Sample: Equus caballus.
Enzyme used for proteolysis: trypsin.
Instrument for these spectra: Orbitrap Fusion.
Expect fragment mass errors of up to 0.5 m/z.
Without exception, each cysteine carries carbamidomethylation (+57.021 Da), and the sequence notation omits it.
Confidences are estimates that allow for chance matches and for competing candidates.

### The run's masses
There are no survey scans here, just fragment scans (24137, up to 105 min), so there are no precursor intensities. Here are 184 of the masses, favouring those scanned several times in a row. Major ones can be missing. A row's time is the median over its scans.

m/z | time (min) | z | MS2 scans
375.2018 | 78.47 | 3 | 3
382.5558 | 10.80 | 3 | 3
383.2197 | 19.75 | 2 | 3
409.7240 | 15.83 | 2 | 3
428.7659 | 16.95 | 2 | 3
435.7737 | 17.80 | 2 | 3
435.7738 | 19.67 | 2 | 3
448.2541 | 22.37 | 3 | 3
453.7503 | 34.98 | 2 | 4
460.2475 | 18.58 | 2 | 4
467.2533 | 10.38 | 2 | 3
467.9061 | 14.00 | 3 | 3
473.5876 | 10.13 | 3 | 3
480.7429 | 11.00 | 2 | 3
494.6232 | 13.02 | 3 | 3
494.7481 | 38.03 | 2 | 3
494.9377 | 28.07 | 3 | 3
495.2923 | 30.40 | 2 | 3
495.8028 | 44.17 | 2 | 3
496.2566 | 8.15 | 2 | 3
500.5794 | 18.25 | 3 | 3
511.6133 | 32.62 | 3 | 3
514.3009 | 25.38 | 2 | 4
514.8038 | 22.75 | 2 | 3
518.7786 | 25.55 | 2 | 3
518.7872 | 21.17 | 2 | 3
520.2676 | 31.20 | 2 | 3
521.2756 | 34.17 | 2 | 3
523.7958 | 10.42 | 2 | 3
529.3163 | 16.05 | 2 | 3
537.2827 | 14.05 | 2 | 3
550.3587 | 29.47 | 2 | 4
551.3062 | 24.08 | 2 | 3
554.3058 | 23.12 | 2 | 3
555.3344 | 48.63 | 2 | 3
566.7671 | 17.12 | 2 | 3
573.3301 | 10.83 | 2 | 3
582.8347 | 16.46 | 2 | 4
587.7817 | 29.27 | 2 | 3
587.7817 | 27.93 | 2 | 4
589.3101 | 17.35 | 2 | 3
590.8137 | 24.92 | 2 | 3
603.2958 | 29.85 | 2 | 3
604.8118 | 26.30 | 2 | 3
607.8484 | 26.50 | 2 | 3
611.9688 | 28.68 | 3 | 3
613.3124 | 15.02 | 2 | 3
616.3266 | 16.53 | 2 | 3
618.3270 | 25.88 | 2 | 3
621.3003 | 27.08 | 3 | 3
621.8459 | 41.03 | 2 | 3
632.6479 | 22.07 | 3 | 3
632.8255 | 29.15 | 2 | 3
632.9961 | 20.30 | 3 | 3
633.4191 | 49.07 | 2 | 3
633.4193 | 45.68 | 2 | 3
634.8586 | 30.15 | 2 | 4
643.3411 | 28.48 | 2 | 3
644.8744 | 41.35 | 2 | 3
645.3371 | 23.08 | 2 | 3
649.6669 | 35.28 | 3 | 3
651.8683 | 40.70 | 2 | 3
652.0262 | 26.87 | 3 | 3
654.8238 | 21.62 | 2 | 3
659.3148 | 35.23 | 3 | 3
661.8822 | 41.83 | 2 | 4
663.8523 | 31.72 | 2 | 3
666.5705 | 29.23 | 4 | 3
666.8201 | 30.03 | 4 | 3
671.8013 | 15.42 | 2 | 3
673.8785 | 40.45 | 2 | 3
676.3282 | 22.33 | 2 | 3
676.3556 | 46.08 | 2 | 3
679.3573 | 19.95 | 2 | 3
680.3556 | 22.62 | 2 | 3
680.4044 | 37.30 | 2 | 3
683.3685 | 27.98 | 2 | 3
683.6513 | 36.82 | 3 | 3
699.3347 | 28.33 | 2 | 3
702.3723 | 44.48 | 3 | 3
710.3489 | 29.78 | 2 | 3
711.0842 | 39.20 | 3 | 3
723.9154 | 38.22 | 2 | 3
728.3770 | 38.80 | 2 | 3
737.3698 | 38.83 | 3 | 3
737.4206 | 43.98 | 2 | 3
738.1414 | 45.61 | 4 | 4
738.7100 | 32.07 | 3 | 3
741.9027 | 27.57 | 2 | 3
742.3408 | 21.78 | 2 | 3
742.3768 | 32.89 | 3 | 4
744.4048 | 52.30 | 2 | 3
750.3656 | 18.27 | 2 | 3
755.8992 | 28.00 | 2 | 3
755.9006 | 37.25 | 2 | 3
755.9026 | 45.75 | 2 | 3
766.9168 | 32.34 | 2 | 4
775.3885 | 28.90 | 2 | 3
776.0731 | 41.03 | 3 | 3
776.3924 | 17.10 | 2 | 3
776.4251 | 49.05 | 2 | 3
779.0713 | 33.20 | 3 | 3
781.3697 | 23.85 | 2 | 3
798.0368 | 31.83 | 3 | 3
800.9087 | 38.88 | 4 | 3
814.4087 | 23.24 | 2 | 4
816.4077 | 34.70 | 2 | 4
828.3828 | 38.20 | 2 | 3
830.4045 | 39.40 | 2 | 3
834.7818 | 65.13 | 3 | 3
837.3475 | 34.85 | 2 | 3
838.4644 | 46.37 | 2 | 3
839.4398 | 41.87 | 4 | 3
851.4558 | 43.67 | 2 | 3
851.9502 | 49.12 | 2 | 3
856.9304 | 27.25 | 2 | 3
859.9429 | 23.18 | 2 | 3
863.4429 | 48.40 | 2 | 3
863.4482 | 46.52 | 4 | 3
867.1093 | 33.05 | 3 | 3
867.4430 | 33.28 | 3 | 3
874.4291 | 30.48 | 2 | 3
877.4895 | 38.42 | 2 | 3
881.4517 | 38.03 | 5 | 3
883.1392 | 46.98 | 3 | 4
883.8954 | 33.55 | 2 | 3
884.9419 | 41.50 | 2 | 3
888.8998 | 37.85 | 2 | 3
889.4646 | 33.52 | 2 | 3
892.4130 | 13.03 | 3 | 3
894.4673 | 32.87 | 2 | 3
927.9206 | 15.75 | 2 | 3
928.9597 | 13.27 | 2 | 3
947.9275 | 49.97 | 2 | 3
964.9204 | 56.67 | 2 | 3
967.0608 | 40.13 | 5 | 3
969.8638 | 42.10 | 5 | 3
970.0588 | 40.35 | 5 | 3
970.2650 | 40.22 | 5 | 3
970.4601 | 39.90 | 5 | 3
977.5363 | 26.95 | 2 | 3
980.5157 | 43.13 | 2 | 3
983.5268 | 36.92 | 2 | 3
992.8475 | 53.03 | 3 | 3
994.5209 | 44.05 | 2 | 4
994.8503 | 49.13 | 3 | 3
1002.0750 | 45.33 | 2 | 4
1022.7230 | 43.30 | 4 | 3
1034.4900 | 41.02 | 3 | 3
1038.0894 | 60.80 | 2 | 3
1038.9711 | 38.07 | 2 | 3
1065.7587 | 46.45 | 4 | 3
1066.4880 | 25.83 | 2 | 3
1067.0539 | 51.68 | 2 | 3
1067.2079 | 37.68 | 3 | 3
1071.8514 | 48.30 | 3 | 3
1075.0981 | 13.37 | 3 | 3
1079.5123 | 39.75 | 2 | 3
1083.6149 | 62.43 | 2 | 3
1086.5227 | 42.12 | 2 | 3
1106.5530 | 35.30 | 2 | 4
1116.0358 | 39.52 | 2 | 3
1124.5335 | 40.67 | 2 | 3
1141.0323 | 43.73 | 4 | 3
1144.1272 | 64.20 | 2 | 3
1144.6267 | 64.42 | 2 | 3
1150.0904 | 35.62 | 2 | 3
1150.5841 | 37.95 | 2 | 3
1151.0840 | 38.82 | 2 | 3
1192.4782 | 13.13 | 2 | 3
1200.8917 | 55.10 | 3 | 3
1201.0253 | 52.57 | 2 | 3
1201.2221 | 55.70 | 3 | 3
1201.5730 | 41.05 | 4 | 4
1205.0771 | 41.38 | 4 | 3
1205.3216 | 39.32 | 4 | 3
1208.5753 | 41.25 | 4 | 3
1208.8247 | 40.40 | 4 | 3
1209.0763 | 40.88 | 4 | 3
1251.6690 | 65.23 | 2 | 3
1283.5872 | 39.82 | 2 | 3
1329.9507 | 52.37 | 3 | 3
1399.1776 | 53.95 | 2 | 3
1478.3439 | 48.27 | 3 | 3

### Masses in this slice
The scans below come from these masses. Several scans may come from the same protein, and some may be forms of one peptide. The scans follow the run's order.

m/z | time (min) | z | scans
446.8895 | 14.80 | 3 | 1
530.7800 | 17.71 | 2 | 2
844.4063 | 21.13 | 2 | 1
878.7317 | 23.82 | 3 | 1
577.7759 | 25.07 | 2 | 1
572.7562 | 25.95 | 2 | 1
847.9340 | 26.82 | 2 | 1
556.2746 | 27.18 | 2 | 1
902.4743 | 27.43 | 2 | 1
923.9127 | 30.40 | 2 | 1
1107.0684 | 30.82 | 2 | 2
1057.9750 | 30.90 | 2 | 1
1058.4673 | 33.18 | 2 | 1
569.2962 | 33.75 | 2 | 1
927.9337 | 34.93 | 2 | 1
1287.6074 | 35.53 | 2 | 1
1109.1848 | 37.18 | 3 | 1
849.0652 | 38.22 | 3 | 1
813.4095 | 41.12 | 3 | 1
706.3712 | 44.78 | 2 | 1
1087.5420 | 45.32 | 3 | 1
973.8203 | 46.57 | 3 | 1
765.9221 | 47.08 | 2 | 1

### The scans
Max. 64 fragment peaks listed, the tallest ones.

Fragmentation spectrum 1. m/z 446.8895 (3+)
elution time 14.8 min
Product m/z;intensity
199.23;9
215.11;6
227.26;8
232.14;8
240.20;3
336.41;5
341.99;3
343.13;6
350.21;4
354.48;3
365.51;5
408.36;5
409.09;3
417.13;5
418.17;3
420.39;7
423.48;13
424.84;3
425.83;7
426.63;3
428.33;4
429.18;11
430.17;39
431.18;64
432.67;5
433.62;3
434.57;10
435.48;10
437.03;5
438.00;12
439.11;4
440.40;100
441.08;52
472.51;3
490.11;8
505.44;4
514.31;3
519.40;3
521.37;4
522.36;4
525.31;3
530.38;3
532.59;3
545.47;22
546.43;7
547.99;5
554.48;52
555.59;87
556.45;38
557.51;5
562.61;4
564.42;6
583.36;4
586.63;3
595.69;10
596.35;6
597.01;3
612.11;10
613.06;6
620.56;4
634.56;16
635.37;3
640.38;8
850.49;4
Peak annotations: 420.39 (y3), 583.36 (y4), 640.38 (y5), 850.49 (y7), 425.83 (y7(2+)), 554.48 (y9(2+)), 634.56 (y10(2+)), 423.48 (y10(3+)), 232.14 (b2), 545.47 (y9-H2O(2+)), 441.08 (prec-H2O(3+))
Interpretation: ACEKPLGYICK
Probability: 0.99
From: Macrophage mannose receptor 1 (MRC1, A0A3Q2KUR5)

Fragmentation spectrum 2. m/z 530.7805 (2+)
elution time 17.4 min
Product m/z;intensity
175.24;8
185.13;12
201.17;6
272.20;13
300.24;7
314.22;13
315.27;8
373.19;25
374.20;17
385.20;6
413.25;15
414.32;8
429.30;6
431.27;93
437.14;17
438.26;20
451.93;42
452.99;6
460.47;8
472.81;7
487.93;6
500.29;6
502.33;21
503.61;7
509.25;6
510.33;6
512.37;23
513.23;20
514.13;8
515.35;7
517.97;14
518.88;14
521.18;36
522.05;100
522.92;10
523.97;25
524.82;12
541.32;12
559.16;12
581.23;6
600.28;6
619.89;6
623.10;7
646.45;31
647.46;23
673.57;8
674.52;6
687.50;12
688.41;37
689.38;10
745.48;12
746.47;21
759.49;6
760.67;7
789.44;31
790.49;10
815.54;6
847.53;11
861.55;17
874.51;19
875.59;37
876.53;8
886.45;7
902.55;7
Peak annotations: 175.24 (y1), 502.33 (y4), 688.41 (y5), 789.44 (y6), 902.55 (y7), 451.93 (y7(2+)), 272.20 (b3), 373.19 (b4), 687.50 (b6), 815.54 (b7), 886.45 (b8), 541.32 (b5-H2O), 522.05 (prec-H2O(2+)), 689.38 (y5 M+1), 790.49 (y6 M+1)
Interpretation: SALTWQQAR
Probability: 0.99
From: Macrophage mannose receptor 1 (MRC1, A0A3Q2KUR5)

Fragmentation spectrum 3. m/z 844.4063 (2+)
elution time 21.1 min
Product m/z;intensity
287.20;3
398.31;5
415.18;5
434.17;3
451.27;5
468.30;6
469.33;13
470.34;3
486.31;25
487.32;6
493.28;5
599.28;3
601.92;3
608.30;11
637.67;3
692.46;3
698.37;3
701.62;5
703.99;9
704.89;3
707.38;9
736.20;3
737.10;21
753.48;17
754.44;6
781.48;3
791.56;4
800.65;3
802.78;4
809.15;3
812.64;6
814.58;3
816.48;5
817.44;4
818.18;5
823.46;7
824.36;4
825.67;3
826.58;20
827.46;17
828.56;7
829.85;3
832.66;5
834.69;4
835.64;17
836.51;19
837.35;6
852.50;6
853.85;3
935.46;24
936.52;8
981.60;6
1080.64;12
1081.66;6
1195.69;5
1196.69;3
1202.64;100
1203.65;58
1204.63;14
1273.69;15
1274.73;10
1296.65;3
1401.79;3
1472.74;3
Peak annotations: 493.28 (y4), 608.30 (y5), 707.38 (y6), 836.51 (y7), 935.46 (y8), 1202.64 (y11), 601.92 (y11(2+)), 1273.69 (y12), 1401.79 (y13), 1472.74 (y14), 737.10 (y14(2+)), 287.20 (b3), 415.18 (b4), 486.31 (b5), 753.48 (b8), 852.50 (b9), 981.60 (b10), 1080.64 (b11), 1195.69 (b12), 1296.65 (b13), 398.31 (b4-NH3), 469.33 (b5-NH3), 835.64 (prec-H2O(2+)), 470.34 (b5-NH3 M+1), 487.32 (b5 M+1), 754.44 (b8 M+1), 837.35 (y7 M+1), 936.52 (y8 M+1), 1081.66 (b11 M+1), 1196.69 (b12 M+1), 1203.65 (y11 M+1), 1274.73 (y12 M+1)
Interpretation: SQAQAPGIVEVDTGCR
Probability: 0.99
From: Macrophage mannose receptor 1 (MRC1, A0A3Q2KUR5)

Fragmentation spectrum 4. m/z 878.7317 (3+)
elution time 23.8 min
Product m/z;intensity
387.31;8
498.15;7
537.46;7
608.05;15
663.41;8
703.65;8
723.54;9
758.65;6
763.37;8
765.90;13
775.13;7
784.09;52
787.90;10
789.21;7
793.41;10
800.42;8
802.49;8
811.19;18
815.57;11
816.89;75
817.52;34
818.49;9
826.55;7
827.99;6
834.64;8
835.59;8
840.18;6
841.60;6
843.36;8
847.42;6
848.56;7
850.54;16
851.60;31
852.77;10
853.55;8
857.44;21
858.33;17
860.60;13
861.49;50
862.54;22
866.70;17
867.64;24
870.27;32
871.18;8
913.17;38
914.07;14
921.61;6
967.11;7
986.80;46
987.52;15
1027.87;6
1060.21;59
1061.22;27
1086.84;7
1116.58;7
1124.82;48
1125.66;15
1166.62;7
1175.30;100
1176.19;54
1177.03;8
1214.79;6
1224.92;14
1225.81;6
Peak annotations: 802.49 (y8), 723.54 (y14(2+)), 787.90 (y15(2+)), 913.17 (y17(2+)), 986.80 (y18(2+)), 1060.21 (y19(2+)), 1124.82 (y20(2+)), 1175.30 (y21(2+)), 784.09 (y21(3+)), 1224.92 (y22(2+)), 816.89 (y22(3+)), 387.31 (b4), 663.41 (b6), 703.65 (b12(2+)), 860.60 (y16-H2O(2+)), 498.15 (b5-H2O), 850.54 (b15-H2O(2+))
Interpretation: GEVTEM[Oxidation]FSYEESSPKDPAAVTESK
Probability: 0.90
From: Histocompatibility minor 13 (HM13, A0A3Q2KKI1)

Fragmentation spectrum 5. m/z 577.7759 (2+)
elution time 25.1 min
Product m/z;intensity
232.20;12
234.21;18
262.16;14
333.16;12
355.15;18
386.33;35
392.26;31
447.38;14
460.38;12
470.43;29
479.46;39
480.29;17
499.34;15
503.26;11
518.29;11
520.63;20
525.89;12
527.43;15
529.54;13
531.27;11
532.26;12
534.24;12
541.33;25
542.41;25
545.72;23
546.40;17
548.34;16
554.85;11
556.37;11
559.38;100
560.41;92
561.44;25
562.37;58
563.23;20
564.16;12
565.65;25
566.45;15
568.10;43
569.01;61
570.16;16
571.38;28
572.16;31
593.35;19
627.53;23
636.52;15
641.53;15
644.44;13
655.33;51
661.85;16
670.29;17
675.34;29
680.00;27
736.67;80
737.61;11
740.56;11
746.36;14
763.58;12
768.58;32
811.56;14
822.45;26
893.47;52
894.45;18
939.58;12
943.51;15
Peak annotations: 392.26 (y3), 562.37 (y5), 675.34 (y6), 822.45 (y7), 893.47 (y8), 447.38 (y8(2+)), 262.16 (b2), 333.16 (b3), 593.35 (b5), 746.36 (b7-NH3), 234.21 (a2), 569.01 (prec-H2O(2+)), 563.23 (y5 M+1), 894.45 (y8 M+1)
Interpretation: NFAM[Oxidation]IGLGCR
Probability: 0.99
From: Ubiquitin-like modifier-activating enzyme 1 (UBA1, A0A9L0SGW6)

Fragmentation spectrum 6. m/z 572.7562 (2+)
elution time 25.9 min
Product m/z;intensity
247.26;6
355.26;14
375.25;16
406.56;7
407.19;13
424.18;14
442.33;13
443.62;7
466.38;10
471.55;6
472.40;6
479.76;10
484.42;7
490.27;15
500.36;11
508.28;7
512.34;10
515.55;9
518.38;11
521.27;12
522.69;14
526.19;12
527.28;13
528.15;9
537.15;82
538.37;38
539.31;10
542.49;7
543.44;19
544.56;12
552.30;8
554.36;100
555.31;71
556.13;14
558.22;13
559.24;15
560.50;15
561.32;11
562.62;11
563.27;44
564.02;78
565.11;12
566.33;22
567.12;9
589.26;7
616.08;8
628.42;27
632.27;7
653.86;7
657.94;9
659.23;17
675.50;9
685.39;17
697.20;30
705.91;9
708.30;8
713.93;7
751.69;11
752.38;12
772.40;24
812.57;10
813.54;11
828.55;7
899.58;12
Peak annotations: 375.25 (y3), 685.39 (y5), 772.40 (y6), 479.76 (y7(2+)), 508.28 (y8(2+)), 521.27 (y4-NH3), 355.26 (b3-H2O), 589.26 (b5-H2O), 752.38 (b6-H2O), 564.02 (prec-H2O(2+))
Interpretation: EGWSFYNNK
Probability: 0.99
From: Macrophage mannose receptor 1 (MRC1, A0A3Q2KUR5)

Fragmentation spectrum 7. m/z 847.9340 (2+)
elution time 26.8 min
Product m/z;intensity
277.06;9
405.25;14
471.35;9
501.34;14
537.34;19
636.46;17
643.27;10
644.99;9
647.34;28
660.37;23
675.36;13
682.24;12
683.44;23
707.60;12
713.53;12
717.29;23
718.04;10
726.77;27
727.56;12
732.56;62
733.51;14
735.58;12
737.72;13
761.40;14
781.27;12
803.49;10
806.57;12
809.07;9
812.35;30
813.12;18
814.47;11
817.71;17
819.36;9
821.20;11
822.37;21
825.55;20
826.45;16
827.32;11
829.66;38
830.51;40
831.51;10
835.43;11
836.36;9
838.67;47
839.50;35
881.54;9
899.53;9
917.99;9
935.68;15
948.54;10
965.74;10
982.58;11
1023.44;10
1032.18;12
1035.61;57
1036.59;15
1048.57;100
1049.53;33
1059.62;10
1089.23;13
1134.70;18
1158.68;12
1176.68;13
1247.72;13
Peak annotations: 707.60 (y6), 835.43 (y7), 948.54 (y8), 1035.61 (y9), 1134.70 (y10), 1247.72 (y11), 660.37 (b6), 643.27 (b6-NH3), 838.67 (prec-H2O(2+)), 1036.59 (y9 M+1)
Interpretation: NFADLVSIQSESEKK
Probability: 0.99
From: Macrophage mannose receptor 1 (MRC1, A0A3Q2KUR5)

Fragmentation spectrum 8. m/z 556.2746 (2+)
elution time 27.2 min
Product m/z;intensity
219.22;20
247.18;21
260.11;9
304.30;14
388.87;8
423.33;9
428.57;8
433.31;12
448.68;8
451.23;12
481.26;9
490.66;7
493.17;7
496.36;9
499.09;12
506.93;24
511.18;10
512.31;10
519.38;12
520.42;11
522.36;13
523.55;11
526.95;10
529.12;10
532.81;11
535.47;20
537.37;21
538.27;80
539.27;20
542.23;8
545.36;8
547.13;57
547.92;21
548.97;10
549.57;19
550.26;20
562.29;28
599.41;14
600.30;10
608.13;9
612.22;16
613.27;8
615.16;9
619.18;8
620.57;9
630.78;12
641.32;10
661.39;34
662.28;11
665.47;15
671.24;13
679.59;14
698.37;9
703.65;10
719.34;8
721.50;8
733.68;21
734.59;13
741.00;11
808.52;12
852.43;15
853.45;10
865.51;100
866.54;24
Peak annotations: 562.29 (y4), 661.39 (y5), 865.51 (y7), 506.93 (y8(2+)), 247.18 (b2), 451.23 (b4), 545.36 (y4-NH3), 219.22 (a2), 304.30 (y2 or b3), 433.31 (y3 or b4-H2O), 808.52 (y6 or b7), 547.13 (prec-H2O(2+)), 662.28 (y5 M+1), 866.54 (y7 M+1)
Interpretation: VFGFVEEER
Probability: 0.99
From: Macrophage mannose receptor 1 (MRC1, A0A3Q2KUR5)

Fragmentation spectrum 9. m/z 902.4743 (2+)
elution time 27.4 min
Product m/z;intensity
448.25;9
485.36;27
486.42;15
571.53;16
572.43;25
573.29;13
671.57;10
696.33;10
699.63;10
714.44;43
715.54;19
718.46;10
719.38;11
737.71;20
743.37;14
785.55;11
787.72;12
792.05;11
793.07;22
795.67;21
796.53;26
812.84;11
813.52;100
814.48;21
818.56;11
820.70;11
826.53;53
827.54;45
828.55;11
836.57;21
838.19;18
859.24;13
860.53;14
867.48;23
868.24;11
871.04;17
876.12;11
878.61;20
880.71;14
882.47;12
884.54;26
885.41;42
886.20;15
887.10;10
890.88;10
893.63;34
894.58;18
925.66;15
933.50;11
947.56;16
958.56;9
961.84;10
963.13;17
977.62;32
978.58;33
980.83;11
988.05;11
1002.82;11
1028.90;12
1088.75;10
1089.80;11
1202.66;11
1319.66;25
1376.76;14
Peak annotations: 485.36 (y4), 826.53 (y7), 925.66 (y8), 1088.75 (y9), 878.61 (b8), 977.62 (b9), 860.53 (b8-H2O)
Interpretation: VLCGGDLYVPEDPKLK with an M+1 precursor
Probability: 0.50
From: Aldehyde dehydrogenase 9 family member A1 (A0A9L0T384), if the peptide is right

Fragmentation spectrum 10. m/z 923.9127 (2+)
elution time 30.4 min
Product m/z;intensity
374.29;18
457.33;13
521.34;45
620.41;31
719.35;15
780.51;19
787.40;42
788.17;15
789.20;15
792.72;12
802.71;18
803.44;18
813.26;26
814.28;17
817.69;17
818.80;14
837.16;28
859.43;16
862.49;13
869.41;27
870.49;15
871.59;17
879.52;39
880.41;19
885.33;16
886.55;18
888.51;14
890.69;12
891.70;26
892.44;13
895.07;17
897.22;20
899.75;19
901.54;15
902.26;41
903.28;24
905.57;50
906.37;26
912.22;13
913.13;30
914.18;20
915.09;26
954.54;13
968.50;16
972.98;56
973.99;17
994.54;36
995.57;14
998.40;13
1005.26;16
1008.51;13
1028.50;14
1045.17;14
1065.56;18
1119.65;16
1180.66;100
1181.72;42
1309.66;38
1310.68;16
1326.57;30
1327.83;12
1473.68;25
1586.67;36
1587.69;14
Peak annotations: 374.29 (y4), 521.34 (y5), 620.41 (y6), 719.35 (y7), 879.52 (y8), 994.54 (y9), 1065.56 (y10), 1180.66 (y11), 1309.66 (y12), 780.51 (y14(2+)), 837.16 (y15(2+)), 968.50 (b9), 1326.57 (b12), 1473.68 (b13), 1586.67 (b14), 862.49 (y8-NH3), 915.09 (prec-H2O(2+)), 880.41 (y8 M+1), 995.57 (y9 M+1), 1181.72 (y11 M+1), 1310.68 (y12 M+1), 1587.69 (b14 M+1)
Interpretation: SSLSYEDADCVVM[Oxidation]IGGK
Probability: 0.99
From: Macrophage mannose receptor 1 (MRC1, A0A3Q2KUR5)

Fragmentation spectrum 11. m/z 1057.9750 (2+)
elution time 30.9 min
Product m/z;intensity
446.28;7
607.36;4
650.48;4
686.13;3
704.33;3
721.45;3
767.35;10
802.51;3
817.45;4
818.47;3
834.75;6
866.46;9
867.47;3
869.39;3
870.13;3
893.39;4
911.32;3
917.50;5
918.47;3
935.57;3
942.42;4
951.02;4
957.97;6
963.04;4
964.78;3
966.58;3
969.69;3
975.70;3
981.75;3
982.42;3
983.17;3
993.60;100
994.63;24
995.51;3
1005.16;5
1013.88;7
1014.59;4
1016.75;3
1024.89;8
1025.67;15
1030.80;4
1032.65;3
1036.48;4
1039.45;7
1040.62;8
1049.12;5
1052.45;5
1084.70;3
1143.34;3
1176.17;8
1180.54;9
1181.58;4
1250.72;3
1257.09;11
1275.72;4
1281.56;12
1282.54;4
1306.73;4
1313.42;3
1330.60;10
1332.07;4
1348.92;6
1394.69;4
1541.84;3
Peak annotations: 607.36 (y5), 767.35 (y6), 866.46 (y7), 995.51 (y8), 1052.45 (y9), 1180.54 (y10), 1281.56 (y11), 1394.69 (y12), 1541.84 (y13), 993.60 (y17(2+)), 721.45 (b7), 935.57 (b9), 704.33 (b7-NH3), 817.45 (b8-NH3), 917.50 (b9-H2O), 1330.60 (b13-H2O), 1049.12 (prec-H2O(2+)), 867.47 (y7 M+1), 1181.58 (y10 M+1), 1282.54 (y11 M+1)
Interpretation: GALM[Oxidation]ANFLTQGEVCCNGTR
Probability: 0.99
From: Aldehyde dehydrogenase 9 family member A1 (A0A9L0T384)

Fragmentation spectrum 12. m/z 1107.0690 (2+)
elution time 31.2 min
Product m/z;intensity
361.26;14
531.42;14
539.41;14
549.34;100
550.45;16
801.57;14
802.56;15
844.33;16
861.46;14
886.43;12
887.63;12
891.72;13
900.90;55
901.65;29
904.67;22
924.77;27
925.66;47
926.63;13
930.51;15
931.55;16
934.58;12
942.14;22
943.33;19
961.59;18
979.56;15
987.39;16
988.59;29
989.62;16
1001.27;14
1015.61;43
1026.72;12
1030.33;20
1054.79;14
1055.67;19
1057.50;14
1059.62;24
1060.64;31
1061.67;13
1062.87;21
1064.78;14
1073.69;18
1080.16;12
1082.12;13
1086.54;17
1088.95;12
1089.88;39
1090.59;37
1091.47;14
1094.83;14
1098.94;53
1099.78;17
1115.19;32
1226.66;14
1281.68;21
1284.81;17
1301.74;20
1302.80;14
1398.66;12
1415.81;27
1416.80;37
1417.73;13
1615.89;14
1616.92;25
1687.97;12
Peak annotations: 361.26 (y2), 801.57 (y6), 930.51 (y7), 1059.62 (y8), 1301.74 (y10), 1415.81 (y11), 1615.89 (y13), 844.33 (y14(2+)), 900.90 (y15(2+)), 1026.72 (b11), 1398.66 (y11-NH3), 1098.94 (prec-NH3(2+)), 1302.80 (y10 M+1)
Interpretation: ALGGDLASINNKEEQQAIWR
Probability: 0.99
From: Macrophage mannose receptor 1 (MRC1, A0A3Q2KUR5)

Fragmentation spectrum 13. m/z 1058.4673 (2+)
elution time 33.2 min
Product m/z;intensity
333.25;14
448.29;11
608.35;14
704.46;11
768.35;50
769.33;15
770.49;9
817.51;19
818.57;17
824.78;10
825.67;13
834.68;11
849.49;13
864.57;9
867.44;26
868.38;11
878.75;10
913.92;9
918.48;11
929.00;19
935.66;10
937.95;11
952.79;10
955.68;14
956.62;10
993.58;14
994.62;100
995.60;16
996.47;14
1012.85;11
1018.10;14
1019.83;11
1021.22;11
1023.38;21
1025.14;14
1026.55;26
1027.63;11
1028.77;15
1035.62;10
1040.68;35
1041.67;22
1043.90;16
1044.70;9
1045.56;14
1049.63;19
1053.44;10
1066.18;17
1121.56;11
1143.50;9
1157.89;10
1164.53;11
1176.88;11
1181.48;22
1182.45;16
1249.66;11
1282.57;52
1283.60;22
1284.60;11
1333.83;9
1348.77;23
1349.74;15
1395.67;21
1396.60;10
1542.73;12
Peak annotations: 333.25 (y3), 448.29 (y4), 608.35 (y5), 768.35 (y6), 867.44 (y7), 996.47 (y8), 1053.44 (y9), 1181.48 (y10), 1282.57 (y11), 1395.67 (y12), 1542.73 (y13), 864.57 (y15(2+)), 937.95 (y16(2+)), 994.62 (y17(2+)), 935.66 (b9), 1249.66 (b12), 1348.77 (b13), 1164.53 (y10-NH3), 704.46 (b7-NH3), 817.51 (b8-NH3), 918.48 (b9-NH3), 1045.56 (b10-H2O), 1035.62 (a10), 1049.63 (prec-H2O(2+)), 769.33 (y6 M+1), 868.38 (y7 M+1), 1182.45 (y10 M+1), 1283.60 (y11 M+1), 1349.74 (b13 M+1), 1396.60 (y12 M+1)
Interpretation: GALM[Oxidation]ANFLTQGEVCCN[Deamidated]GTR
Probability: 0.98
From: Aldehyde dehydrogenase 9 family member A1 (A0A9L0T384)

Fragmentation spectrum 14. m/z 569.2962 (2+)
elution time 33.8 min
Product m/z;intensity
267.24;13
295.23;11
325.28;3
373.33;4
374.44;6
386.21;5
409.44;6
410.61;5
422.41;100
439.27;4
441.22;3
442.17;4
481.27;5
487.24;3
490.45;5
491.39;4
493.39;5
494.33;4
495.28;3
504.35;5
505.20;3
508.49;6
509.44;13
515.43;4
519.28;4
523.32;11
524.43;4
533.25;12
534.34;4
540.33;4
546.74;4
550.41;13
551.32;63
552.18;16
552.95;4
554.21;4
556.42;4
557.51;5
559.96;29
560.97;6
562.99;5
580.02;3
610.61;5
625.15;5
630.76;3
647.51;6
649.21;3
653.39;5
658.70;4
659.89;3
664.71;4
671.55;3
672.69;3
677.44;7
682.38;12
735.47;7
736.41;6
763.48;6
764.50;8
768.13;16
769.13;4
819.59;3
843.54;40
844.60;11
Peak annotations: 386.21 (y3), 533.25 (y4), 843.54 (y7), 422.41 (y7(2+)), 295.23 (b2), 735.47 (b6-NH3), 267.24 (a2), 534.34 (y4 M+1), 844.60 (y7 M+1)
Interpretation: FFPVNFPNR
Probability: 0.99
From: Histocompatibility minor 13 (HM13, A0A3Q2KKI1)

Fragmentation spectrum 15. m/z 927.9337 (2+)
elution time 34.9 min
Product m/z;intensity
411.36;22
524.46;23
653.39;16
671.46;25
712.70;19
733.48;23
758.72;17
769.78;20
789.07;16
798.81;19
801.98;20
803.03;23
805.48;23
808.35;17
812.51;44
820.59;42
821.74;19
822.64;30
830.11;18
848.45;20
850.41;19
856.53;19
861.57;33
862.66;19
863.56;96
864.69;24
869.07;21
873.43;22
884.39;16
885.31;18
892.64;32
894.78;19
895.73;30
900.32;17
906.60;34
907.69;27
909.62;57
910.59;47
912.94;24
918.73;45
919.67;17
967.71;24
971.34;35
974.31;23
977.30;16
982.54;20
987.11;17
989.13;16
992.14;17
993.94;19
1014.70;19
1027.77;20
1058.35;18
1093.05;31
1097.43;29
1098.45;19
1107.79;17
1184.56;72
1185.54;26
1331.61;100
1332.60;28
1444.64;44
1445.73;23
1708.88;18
Peak annotations: 982.54 (y8), 1097.43 (y9), 1184.56 (y10), 1331.61 (y11), 1444.64 (y12), 884.39 (y15(2+)), 411.36 (b4), 524.46 (b5), 671.46 (b6), 873.43 (b8), 1708.88 (b15), 653.39 (b6-H2O), 918.73 (prec-H2O(2+)), 1098.45 (y9 M+1), 1185.54 (y10 M+1), 1332.60 (y11 M+1), 1445.73 (y12 M+1)
Interpretation: SPLIIFSDCDM[Oxidation]ENAVK
Probability: 0.99
From: Aldehyde dehydrogenase 9 family member A1 (A0A9L0T384)

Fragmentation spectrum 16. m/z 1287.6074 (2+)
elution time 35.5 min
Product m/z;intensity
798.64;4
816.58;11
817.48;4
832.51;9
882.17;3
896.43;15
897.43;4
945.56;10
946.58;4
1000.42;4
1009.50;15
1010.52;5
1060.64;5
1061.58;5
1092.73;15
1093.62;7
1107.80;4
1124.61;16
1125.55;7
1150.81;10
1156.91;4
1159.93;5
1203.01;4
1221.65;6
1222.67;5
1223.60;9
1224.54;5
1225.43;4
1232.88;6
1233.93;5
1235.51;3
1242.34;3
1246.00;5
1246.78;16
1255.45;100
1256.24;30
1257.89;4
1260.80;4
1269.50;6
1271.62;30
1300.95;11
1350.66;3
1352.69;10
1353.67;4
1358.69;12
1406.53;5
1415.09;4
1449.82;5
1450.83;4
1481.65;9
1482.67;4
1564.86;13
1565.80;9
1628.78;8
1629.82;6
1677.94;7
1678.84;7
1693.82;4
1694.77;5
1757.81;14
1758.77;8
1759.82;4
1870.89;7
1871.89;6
Peak annotations: 896.43 (y7), 1009.50 (y8), 1124.61 (y9), 1223.60 (y10), 1352.69 (y11), 1481.65 (y12), 1628.78 (y13), 1757.81 (y14), 1870.89 (y15), 816.58 (b7), 945.56 (b8), 1221.65 (b10), 1350.66 (b11), 1449.82 (b12), 1564.86 (b13), 1677.94 (b14), 798.64 (b7-H2O), 1092.73 (b9 or y18(2+)), 817.48 (b7 M+1), 897.43 (y7 M+1), 946.58 (b8 M+1), 1010.52 (y8 M+1), 1125.55 (y9 M+1), 1222.67 (b10 M+1), 1224.54 (y10 M+1), 1353.67 (y11 M+1), 1450.83 (b12 M+1), 1482.67 (y12 M+1), 1565.80 (b13 M+1), 1629.82 (y13 M+1), 1678.84 (b14 M+1), 1758.77 (y14 M+1), 1871.89 (y15 M+1)
Interpretation: FLEANKIEFEEVDITM[Oxidation]SEEQR with an M+1 precursor
Probability: 0.99
From: SH3 domain-binding glutamic acid-rich-like protein (SH3BGRL2, A0A5F5Q3T2)

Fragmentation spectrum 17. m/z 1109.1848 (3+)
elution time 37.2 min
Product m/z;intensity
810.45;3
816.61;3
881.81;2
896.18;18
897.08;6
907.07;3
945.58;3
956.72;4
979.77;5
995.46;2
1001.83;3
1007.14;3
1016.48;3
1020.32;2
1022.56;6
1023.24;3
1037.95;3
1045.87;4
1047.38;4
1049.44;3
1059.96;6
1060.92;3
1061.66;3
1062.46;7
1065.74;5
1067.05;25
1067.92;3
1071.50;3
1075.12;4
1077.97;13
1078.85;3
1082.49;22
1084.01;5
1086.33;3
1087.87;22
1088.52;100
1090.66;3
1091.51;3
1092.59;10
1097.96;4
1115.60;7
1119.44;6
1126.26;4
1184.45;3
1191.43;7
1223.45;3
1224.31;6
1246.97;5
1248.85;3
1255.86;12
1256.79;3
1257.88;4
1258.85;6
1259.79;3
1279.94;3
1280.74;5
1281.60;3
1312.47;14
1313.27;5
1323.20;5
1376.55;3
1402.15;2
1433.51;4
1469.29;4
Peak annotations: 1184.45 (y8), 1255.86 (y19(2+)), 1312.47 (y20(2+)), 945.58 (b8), 1092.59 (b9)
Interpretation: FLEANKIEFEEVDITM[Oxidation]SEEQRQWM[Oxidation]YK
Probability: 0.90
From: SH3 domain-binding glutamic acid-rich-like protein (SH3BGRL2, A0A5F5Q3T2)

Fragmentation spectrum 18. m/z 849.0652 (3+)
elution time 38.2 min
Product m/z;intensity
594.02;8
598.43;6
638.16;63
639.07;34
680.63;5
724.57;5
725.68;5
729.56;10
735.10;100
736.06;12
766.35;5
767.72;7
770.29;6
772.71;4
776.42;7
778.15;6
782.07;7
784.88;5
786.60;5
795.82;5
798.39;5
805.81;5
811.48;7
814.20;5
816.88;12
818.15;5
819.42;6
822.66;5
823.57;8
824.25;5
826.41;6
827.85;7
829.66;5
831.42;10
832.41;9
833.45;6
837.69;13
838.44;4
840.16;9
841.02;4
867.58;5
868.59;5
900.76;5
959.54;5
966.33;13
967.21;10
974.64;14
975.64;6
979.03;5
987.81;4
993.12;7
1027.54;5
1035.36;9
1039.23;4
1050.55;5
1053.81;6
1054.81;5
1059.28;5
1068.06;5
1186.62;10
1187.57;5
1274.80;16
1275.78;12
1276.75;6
Peak annotations: 598.43 (y4), 811.48 (y6), 1186.62 (y9), 724.57 (y11(2+)), 974.64 (y7 or b17(2+)), 1187.57 (y9 M+1)
Interpretation: ANIIAYHDSIM[Oxidation]NPDYNVEFFR
Probability: 0.90
From: SUMO-activating enzyme subunit 2 (UBA2, F7CZK0)

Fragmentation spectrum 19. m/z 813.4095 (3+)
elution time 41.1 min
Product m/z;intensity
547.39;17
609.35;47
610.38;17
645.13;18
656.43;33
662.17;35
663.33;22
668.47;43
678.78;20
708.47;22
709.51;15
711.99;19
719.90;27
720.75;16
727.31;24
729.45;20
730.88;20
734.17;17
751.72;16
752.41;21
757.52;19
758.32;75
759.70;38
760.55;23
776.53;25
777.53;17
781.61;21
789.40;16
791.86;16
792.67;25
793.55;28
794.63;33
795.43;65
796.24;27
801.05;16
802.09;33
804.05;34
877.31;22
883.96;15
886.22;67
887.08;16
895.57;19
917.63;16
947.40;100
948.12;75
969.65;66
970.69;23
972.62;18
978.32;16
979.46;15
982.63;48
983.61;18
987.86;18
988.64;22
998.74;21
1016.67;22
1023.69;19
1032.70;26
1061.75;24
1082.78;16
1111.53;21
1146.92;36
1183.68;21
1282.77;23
Peak annotations: 668.47 (y6), 781.61 (y7), 895.57 (y8), 982.63 (y9), 751.72 (y14(2+)), 917.63 (y17(2+)), 752.41 (b6), 886.22 (b16(2+)), 1061.75 (b19(2+)), 1146.92 (b21(2+)), 983.61 (y9 M+1)
Interpretation: LQPHEFQGGTFTISNLGM[Oxidation]FGIK
Probability: 0.90
From: Acetyltransferase component of pyruvate dehydrogenase complex (DLAT, A0A9L0TBB9)

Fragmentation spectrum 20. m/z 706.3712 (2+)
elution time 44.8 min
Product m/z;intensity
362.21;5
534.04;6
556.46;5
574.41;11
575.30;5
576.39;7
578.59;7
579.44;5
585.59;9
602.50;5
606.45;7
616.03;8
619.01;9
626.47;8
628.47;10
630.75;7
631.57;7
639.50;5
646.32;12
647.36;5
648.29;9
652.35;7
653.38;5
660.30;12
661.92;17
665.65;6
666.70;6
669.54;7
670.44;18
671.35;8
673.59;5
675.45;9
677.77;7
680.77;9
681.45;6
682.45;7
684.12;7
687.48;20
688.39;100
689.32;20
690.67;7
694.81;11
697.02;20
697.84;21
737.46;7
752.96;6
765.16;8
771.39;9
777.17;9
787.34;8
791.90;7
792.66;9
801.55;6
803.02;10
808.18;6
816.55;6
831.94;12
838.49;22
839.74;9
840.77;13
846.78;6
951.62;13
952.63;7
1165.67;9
Peak annotations: 737.46 (y5), 838.49 (y6), 951.62 (y7), 1165.67 (y9), 362.21 (b3), 574.41 (b5), 675.45 (b6), 606.45 (y4-NH3), 556.46 (b5-H2O), 771.39 (b7-H2O), 575.30 (b5 M+1), 952.63 (y7 M+1)
Interpretation: FVDVLTNWYVR
Probability: 0.99
From: Isoleucine--tRNA ligase, cytoplasmic (IARS1, A0A5F5PJ23)

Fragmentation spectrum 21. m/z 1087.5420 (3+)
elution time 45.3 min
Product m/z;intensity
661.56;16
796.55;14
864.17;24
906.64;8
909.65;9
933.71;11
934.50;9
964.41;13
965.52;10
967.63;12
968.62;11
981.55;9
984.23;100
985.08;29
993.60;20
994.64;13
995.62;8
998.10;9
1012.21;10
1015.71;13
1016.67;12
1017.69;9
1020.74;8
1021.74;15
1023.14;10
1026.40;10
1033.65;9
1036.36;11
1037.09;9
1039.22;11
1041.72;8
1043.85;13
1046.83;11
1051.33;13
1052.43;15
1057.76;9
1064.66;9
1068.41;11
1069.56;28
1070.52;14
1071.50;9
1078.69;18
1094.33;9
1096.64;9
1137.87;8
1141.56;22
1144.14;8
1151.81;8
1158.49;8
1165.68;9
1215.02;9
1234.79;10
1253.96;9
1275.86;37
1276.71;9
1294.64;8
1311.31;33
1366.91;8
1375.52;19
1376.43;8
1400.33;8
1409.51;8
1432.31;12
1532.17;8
Peak annotations: 796.55 (y7), 909.65 (y8), 1234.79 (y11), 661.56 (y12(2+)), 906.64 (y16(2+)), 1275.86 (y22(2+)), 1311.31 (y23(2+)), 864.17 (b15(2+))
Interpretation: VVAELQAGM[Oxidation]CFINNYNVSPVELPFGGYKK
Probability: 0.90
From: Aldehyde dehydrogenase 9 family member A1 (A0A9L0T384)

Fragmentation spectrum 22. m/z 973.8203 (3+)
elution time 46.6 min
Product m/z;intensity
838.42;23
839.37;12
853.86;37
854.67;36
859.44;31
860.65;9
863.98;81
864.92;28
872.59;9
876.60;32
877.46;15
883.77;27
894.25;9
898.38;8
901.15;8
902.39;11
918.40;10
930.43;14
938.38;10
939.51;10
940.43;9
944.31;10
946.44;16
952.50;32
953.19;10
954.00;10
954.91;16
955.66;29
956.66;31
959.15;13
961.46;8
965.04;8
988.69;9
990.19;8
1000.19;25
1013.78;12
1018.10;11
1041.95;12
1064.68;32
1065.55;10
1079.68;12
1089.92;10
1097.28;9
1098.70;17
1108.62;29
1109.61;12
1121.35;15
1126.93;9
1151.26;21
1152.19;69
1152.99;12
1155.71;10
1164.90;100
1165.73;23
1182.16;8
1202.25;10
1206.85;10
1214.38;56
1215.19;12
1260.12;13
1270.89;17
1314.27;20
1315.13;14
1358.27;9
Peak annotations: 1000.19 (y18(2+)), 1064.68 (y19(2+)), 1121.35 (y20(2+)), 1164.90 (y21(2+)), 1214.38 (y22(2+)), 1314.27 (y24(2+)), 902.39 (b9-H2O), 876.60 (y24(3+) or y15-H2O(2+)), 956.66 (y8 or y17(2+))
Interpretation: M[Oxidation]GSSLVSIESAAESSFLSYRVEPLQSK with an M+1 precursor
Probability: 0.85
From: Macrophage mannose receptor 1 (MRC1, A0A3Q2KUR5)

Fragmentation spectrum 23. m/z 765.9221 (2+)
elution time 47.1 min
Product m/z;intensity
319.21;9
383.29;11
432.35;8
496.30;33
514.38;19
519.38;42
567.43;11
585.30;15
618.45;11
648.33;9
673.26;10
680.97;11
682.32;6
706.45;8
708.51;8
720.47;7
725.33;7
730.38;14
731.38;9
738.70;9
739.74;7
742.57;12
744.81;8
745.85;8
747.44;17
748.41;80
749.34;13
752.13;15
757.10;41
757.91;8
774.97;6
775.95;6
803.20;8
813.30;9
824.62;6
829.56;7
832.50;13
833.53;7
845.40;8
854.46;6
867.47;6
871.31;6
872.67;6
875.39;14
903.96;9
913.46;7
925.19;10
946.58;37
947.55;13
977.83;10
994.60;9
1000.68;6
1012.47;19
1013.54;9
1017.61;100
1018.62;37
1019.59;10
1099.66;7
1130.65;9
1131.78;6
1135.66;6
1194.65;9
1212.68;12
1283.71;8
Peak annotations: 319.21 (y3), 432.35 (y4), 519.38 (y5), 618.45 (y6), 832.50 (y8), 946.58 (y9), 1017.61 (y10), 1130.65 (y11), 680.97 (y13(2+)), 514.38 (b5), 585.30 (b6), 913.46 (b9), 1012.47 (b10), 1099.66 (b11), 1212.68 (b12), 1283.71 (b13), 1000.68 (y10-NH3), 383.29 (b4-H2O), 496.30 (b5-H2O), 567.43 (b6-H2O), 682.32 (b7-NH3), 994.60 (b10-H2O), 1194.65 (b12-H2O), 757.10 (prec-H2O(2+)), 833.53 (y8 M+1), 947.55 (y9 M+1), 1013.54 (b10 M+1), 1018.62 (y10 M+1), 1131.78 (y11 M+1)
Interpretation: GLETIANDVVSLATK
Probability: 0.99
From: Acetyltransferase component of pyruvate dehydrogenase complex (DLAT, A0A9L0TBB9)

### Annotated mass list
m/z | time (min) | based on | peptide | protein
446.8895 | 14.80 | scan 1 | ACEKPLGYICK | MRC1
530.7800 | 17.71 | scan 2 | SALTWQQAR | MRC1
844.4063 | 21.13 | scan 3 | SQAQAPGIVEVDTGCR | MRC1
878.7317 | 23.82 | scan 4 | GEVTEM[Oxidation]FSYEESSPKDPAAVTESK | HM13
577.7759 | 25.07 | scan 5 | NFAM[Oxidation]IGLGCR | UBA1
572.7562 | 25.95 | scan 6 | EGWSFYNNK | MRC1
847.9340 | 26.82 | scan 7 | NFADLVSIQSESEKK | MRC1
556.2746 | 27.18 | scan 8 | VFGFVEEER | MRC1
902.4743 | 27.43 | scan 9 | VLCGGDLYVPEDPKLK with an M+1 precursor (uncertain) | Aldehyde dehydrogenase 9 family member A1 (A0A9L0T384), if the peptide is right
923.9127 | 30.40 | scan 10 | SSLSYEDADCVVM[Oxidation]IGGK | MRC1
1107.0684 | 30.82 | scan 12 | ALGGDLASINNKEEQQAIWR | MRC1
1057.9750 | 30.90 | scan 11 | GALM[Oxidation]ANFLTQGEVCCNGTR | Aldehyde dehydrogenase 9 family member A1 (A0A9L0T384)
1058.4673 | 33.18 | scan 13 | GALM[Oxidation]ANFLTQGEVCCN[Deamidated]GTR | Aldehyde dehydrogenase 9 family member A1 (A0A9L0T384)
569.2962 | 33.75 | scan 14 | FFPVNFPNR | HM13
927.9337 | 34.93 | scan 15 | SPLIIFSDCDM[Oxidation]ENAVK | Aldehyde dehydrogenase 9 family member A1 (A0A9L0T384)
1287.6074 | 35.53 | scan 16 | FLEANKIEFEEVDITM[Oxidation]SEEQR with an M+1 precursor | SH3BGRL2
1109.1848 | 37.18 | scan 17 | FLEANKIEFEEVDITM[Oxidation]SEEQRQWM[Oxidation]YK | SH3BGRL2
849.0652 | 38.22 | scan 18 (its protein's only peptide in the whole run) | ANIIAYHDSIM[Oxidation]NPDYNVEFFR | UBA2 (rests on one peptide)
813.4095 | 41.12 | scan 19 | LQPHEFQGGTFTISNLGM[Oxidation]FGIK | DLAT
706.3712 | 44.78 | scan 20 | FVDVLTNWYVR | IARS1
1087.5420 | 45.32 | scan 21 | VVAELQAGM[Oxidation]CFINNYNVSPVELPFGGYKK | Aldehyde dehydrogenase 9 family member A1 (A0A9L0T384)
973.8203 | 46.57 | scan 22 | M[Oxidation]GSSLVSIESAAESSFLSYRVEPLQSK with an M+1 precursor | MRC1
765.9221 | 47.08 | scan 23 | GLETIANDVVSLATK | DLAT

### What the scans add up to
- Scans 1, 2, 3, 6, 7, 8, 10, 12 and 22: 9 peptides of Macrophage mannose receptor 1 (MRC1, A0A3Q2KUR5). These scans cover residues 236-244, 476-486, 489-504, 681-700, 830-844, 945-953, 957-965, 1041-1057 and 1264-1290 of its 1454 residues.
- Scans 4 and 14: 2 peptides of Histocompatibility minor 13 (HM13, A0A3Q2KKI1). These scans cover residues 128-136 and 338-361 of its 377 residues.
- Scans 11, 13, 15 and 21: 3 peptides of Aldehyde dehydrogenase 9 family member A1 (A0A9L0T384). These scans cover residues 263-297 and 438-466 of its 498 residues. Scan 9 may belong here too.
- Scans 16 and 17: 2 peptides of SH3 domain-binding glutamic acid-rich-like protein (SH3BGRL2, A0A5F5Q3T2). These scans cover residues 26-51 of its 106 residues.
- Scans 19 and 23: 2 peptides of Acetyltransferase component of pyruvate dehydrogenase complex (DLAT, A0A9L0TBB9). These scans cover residues 549-563 and 569-590 of its 663 residues.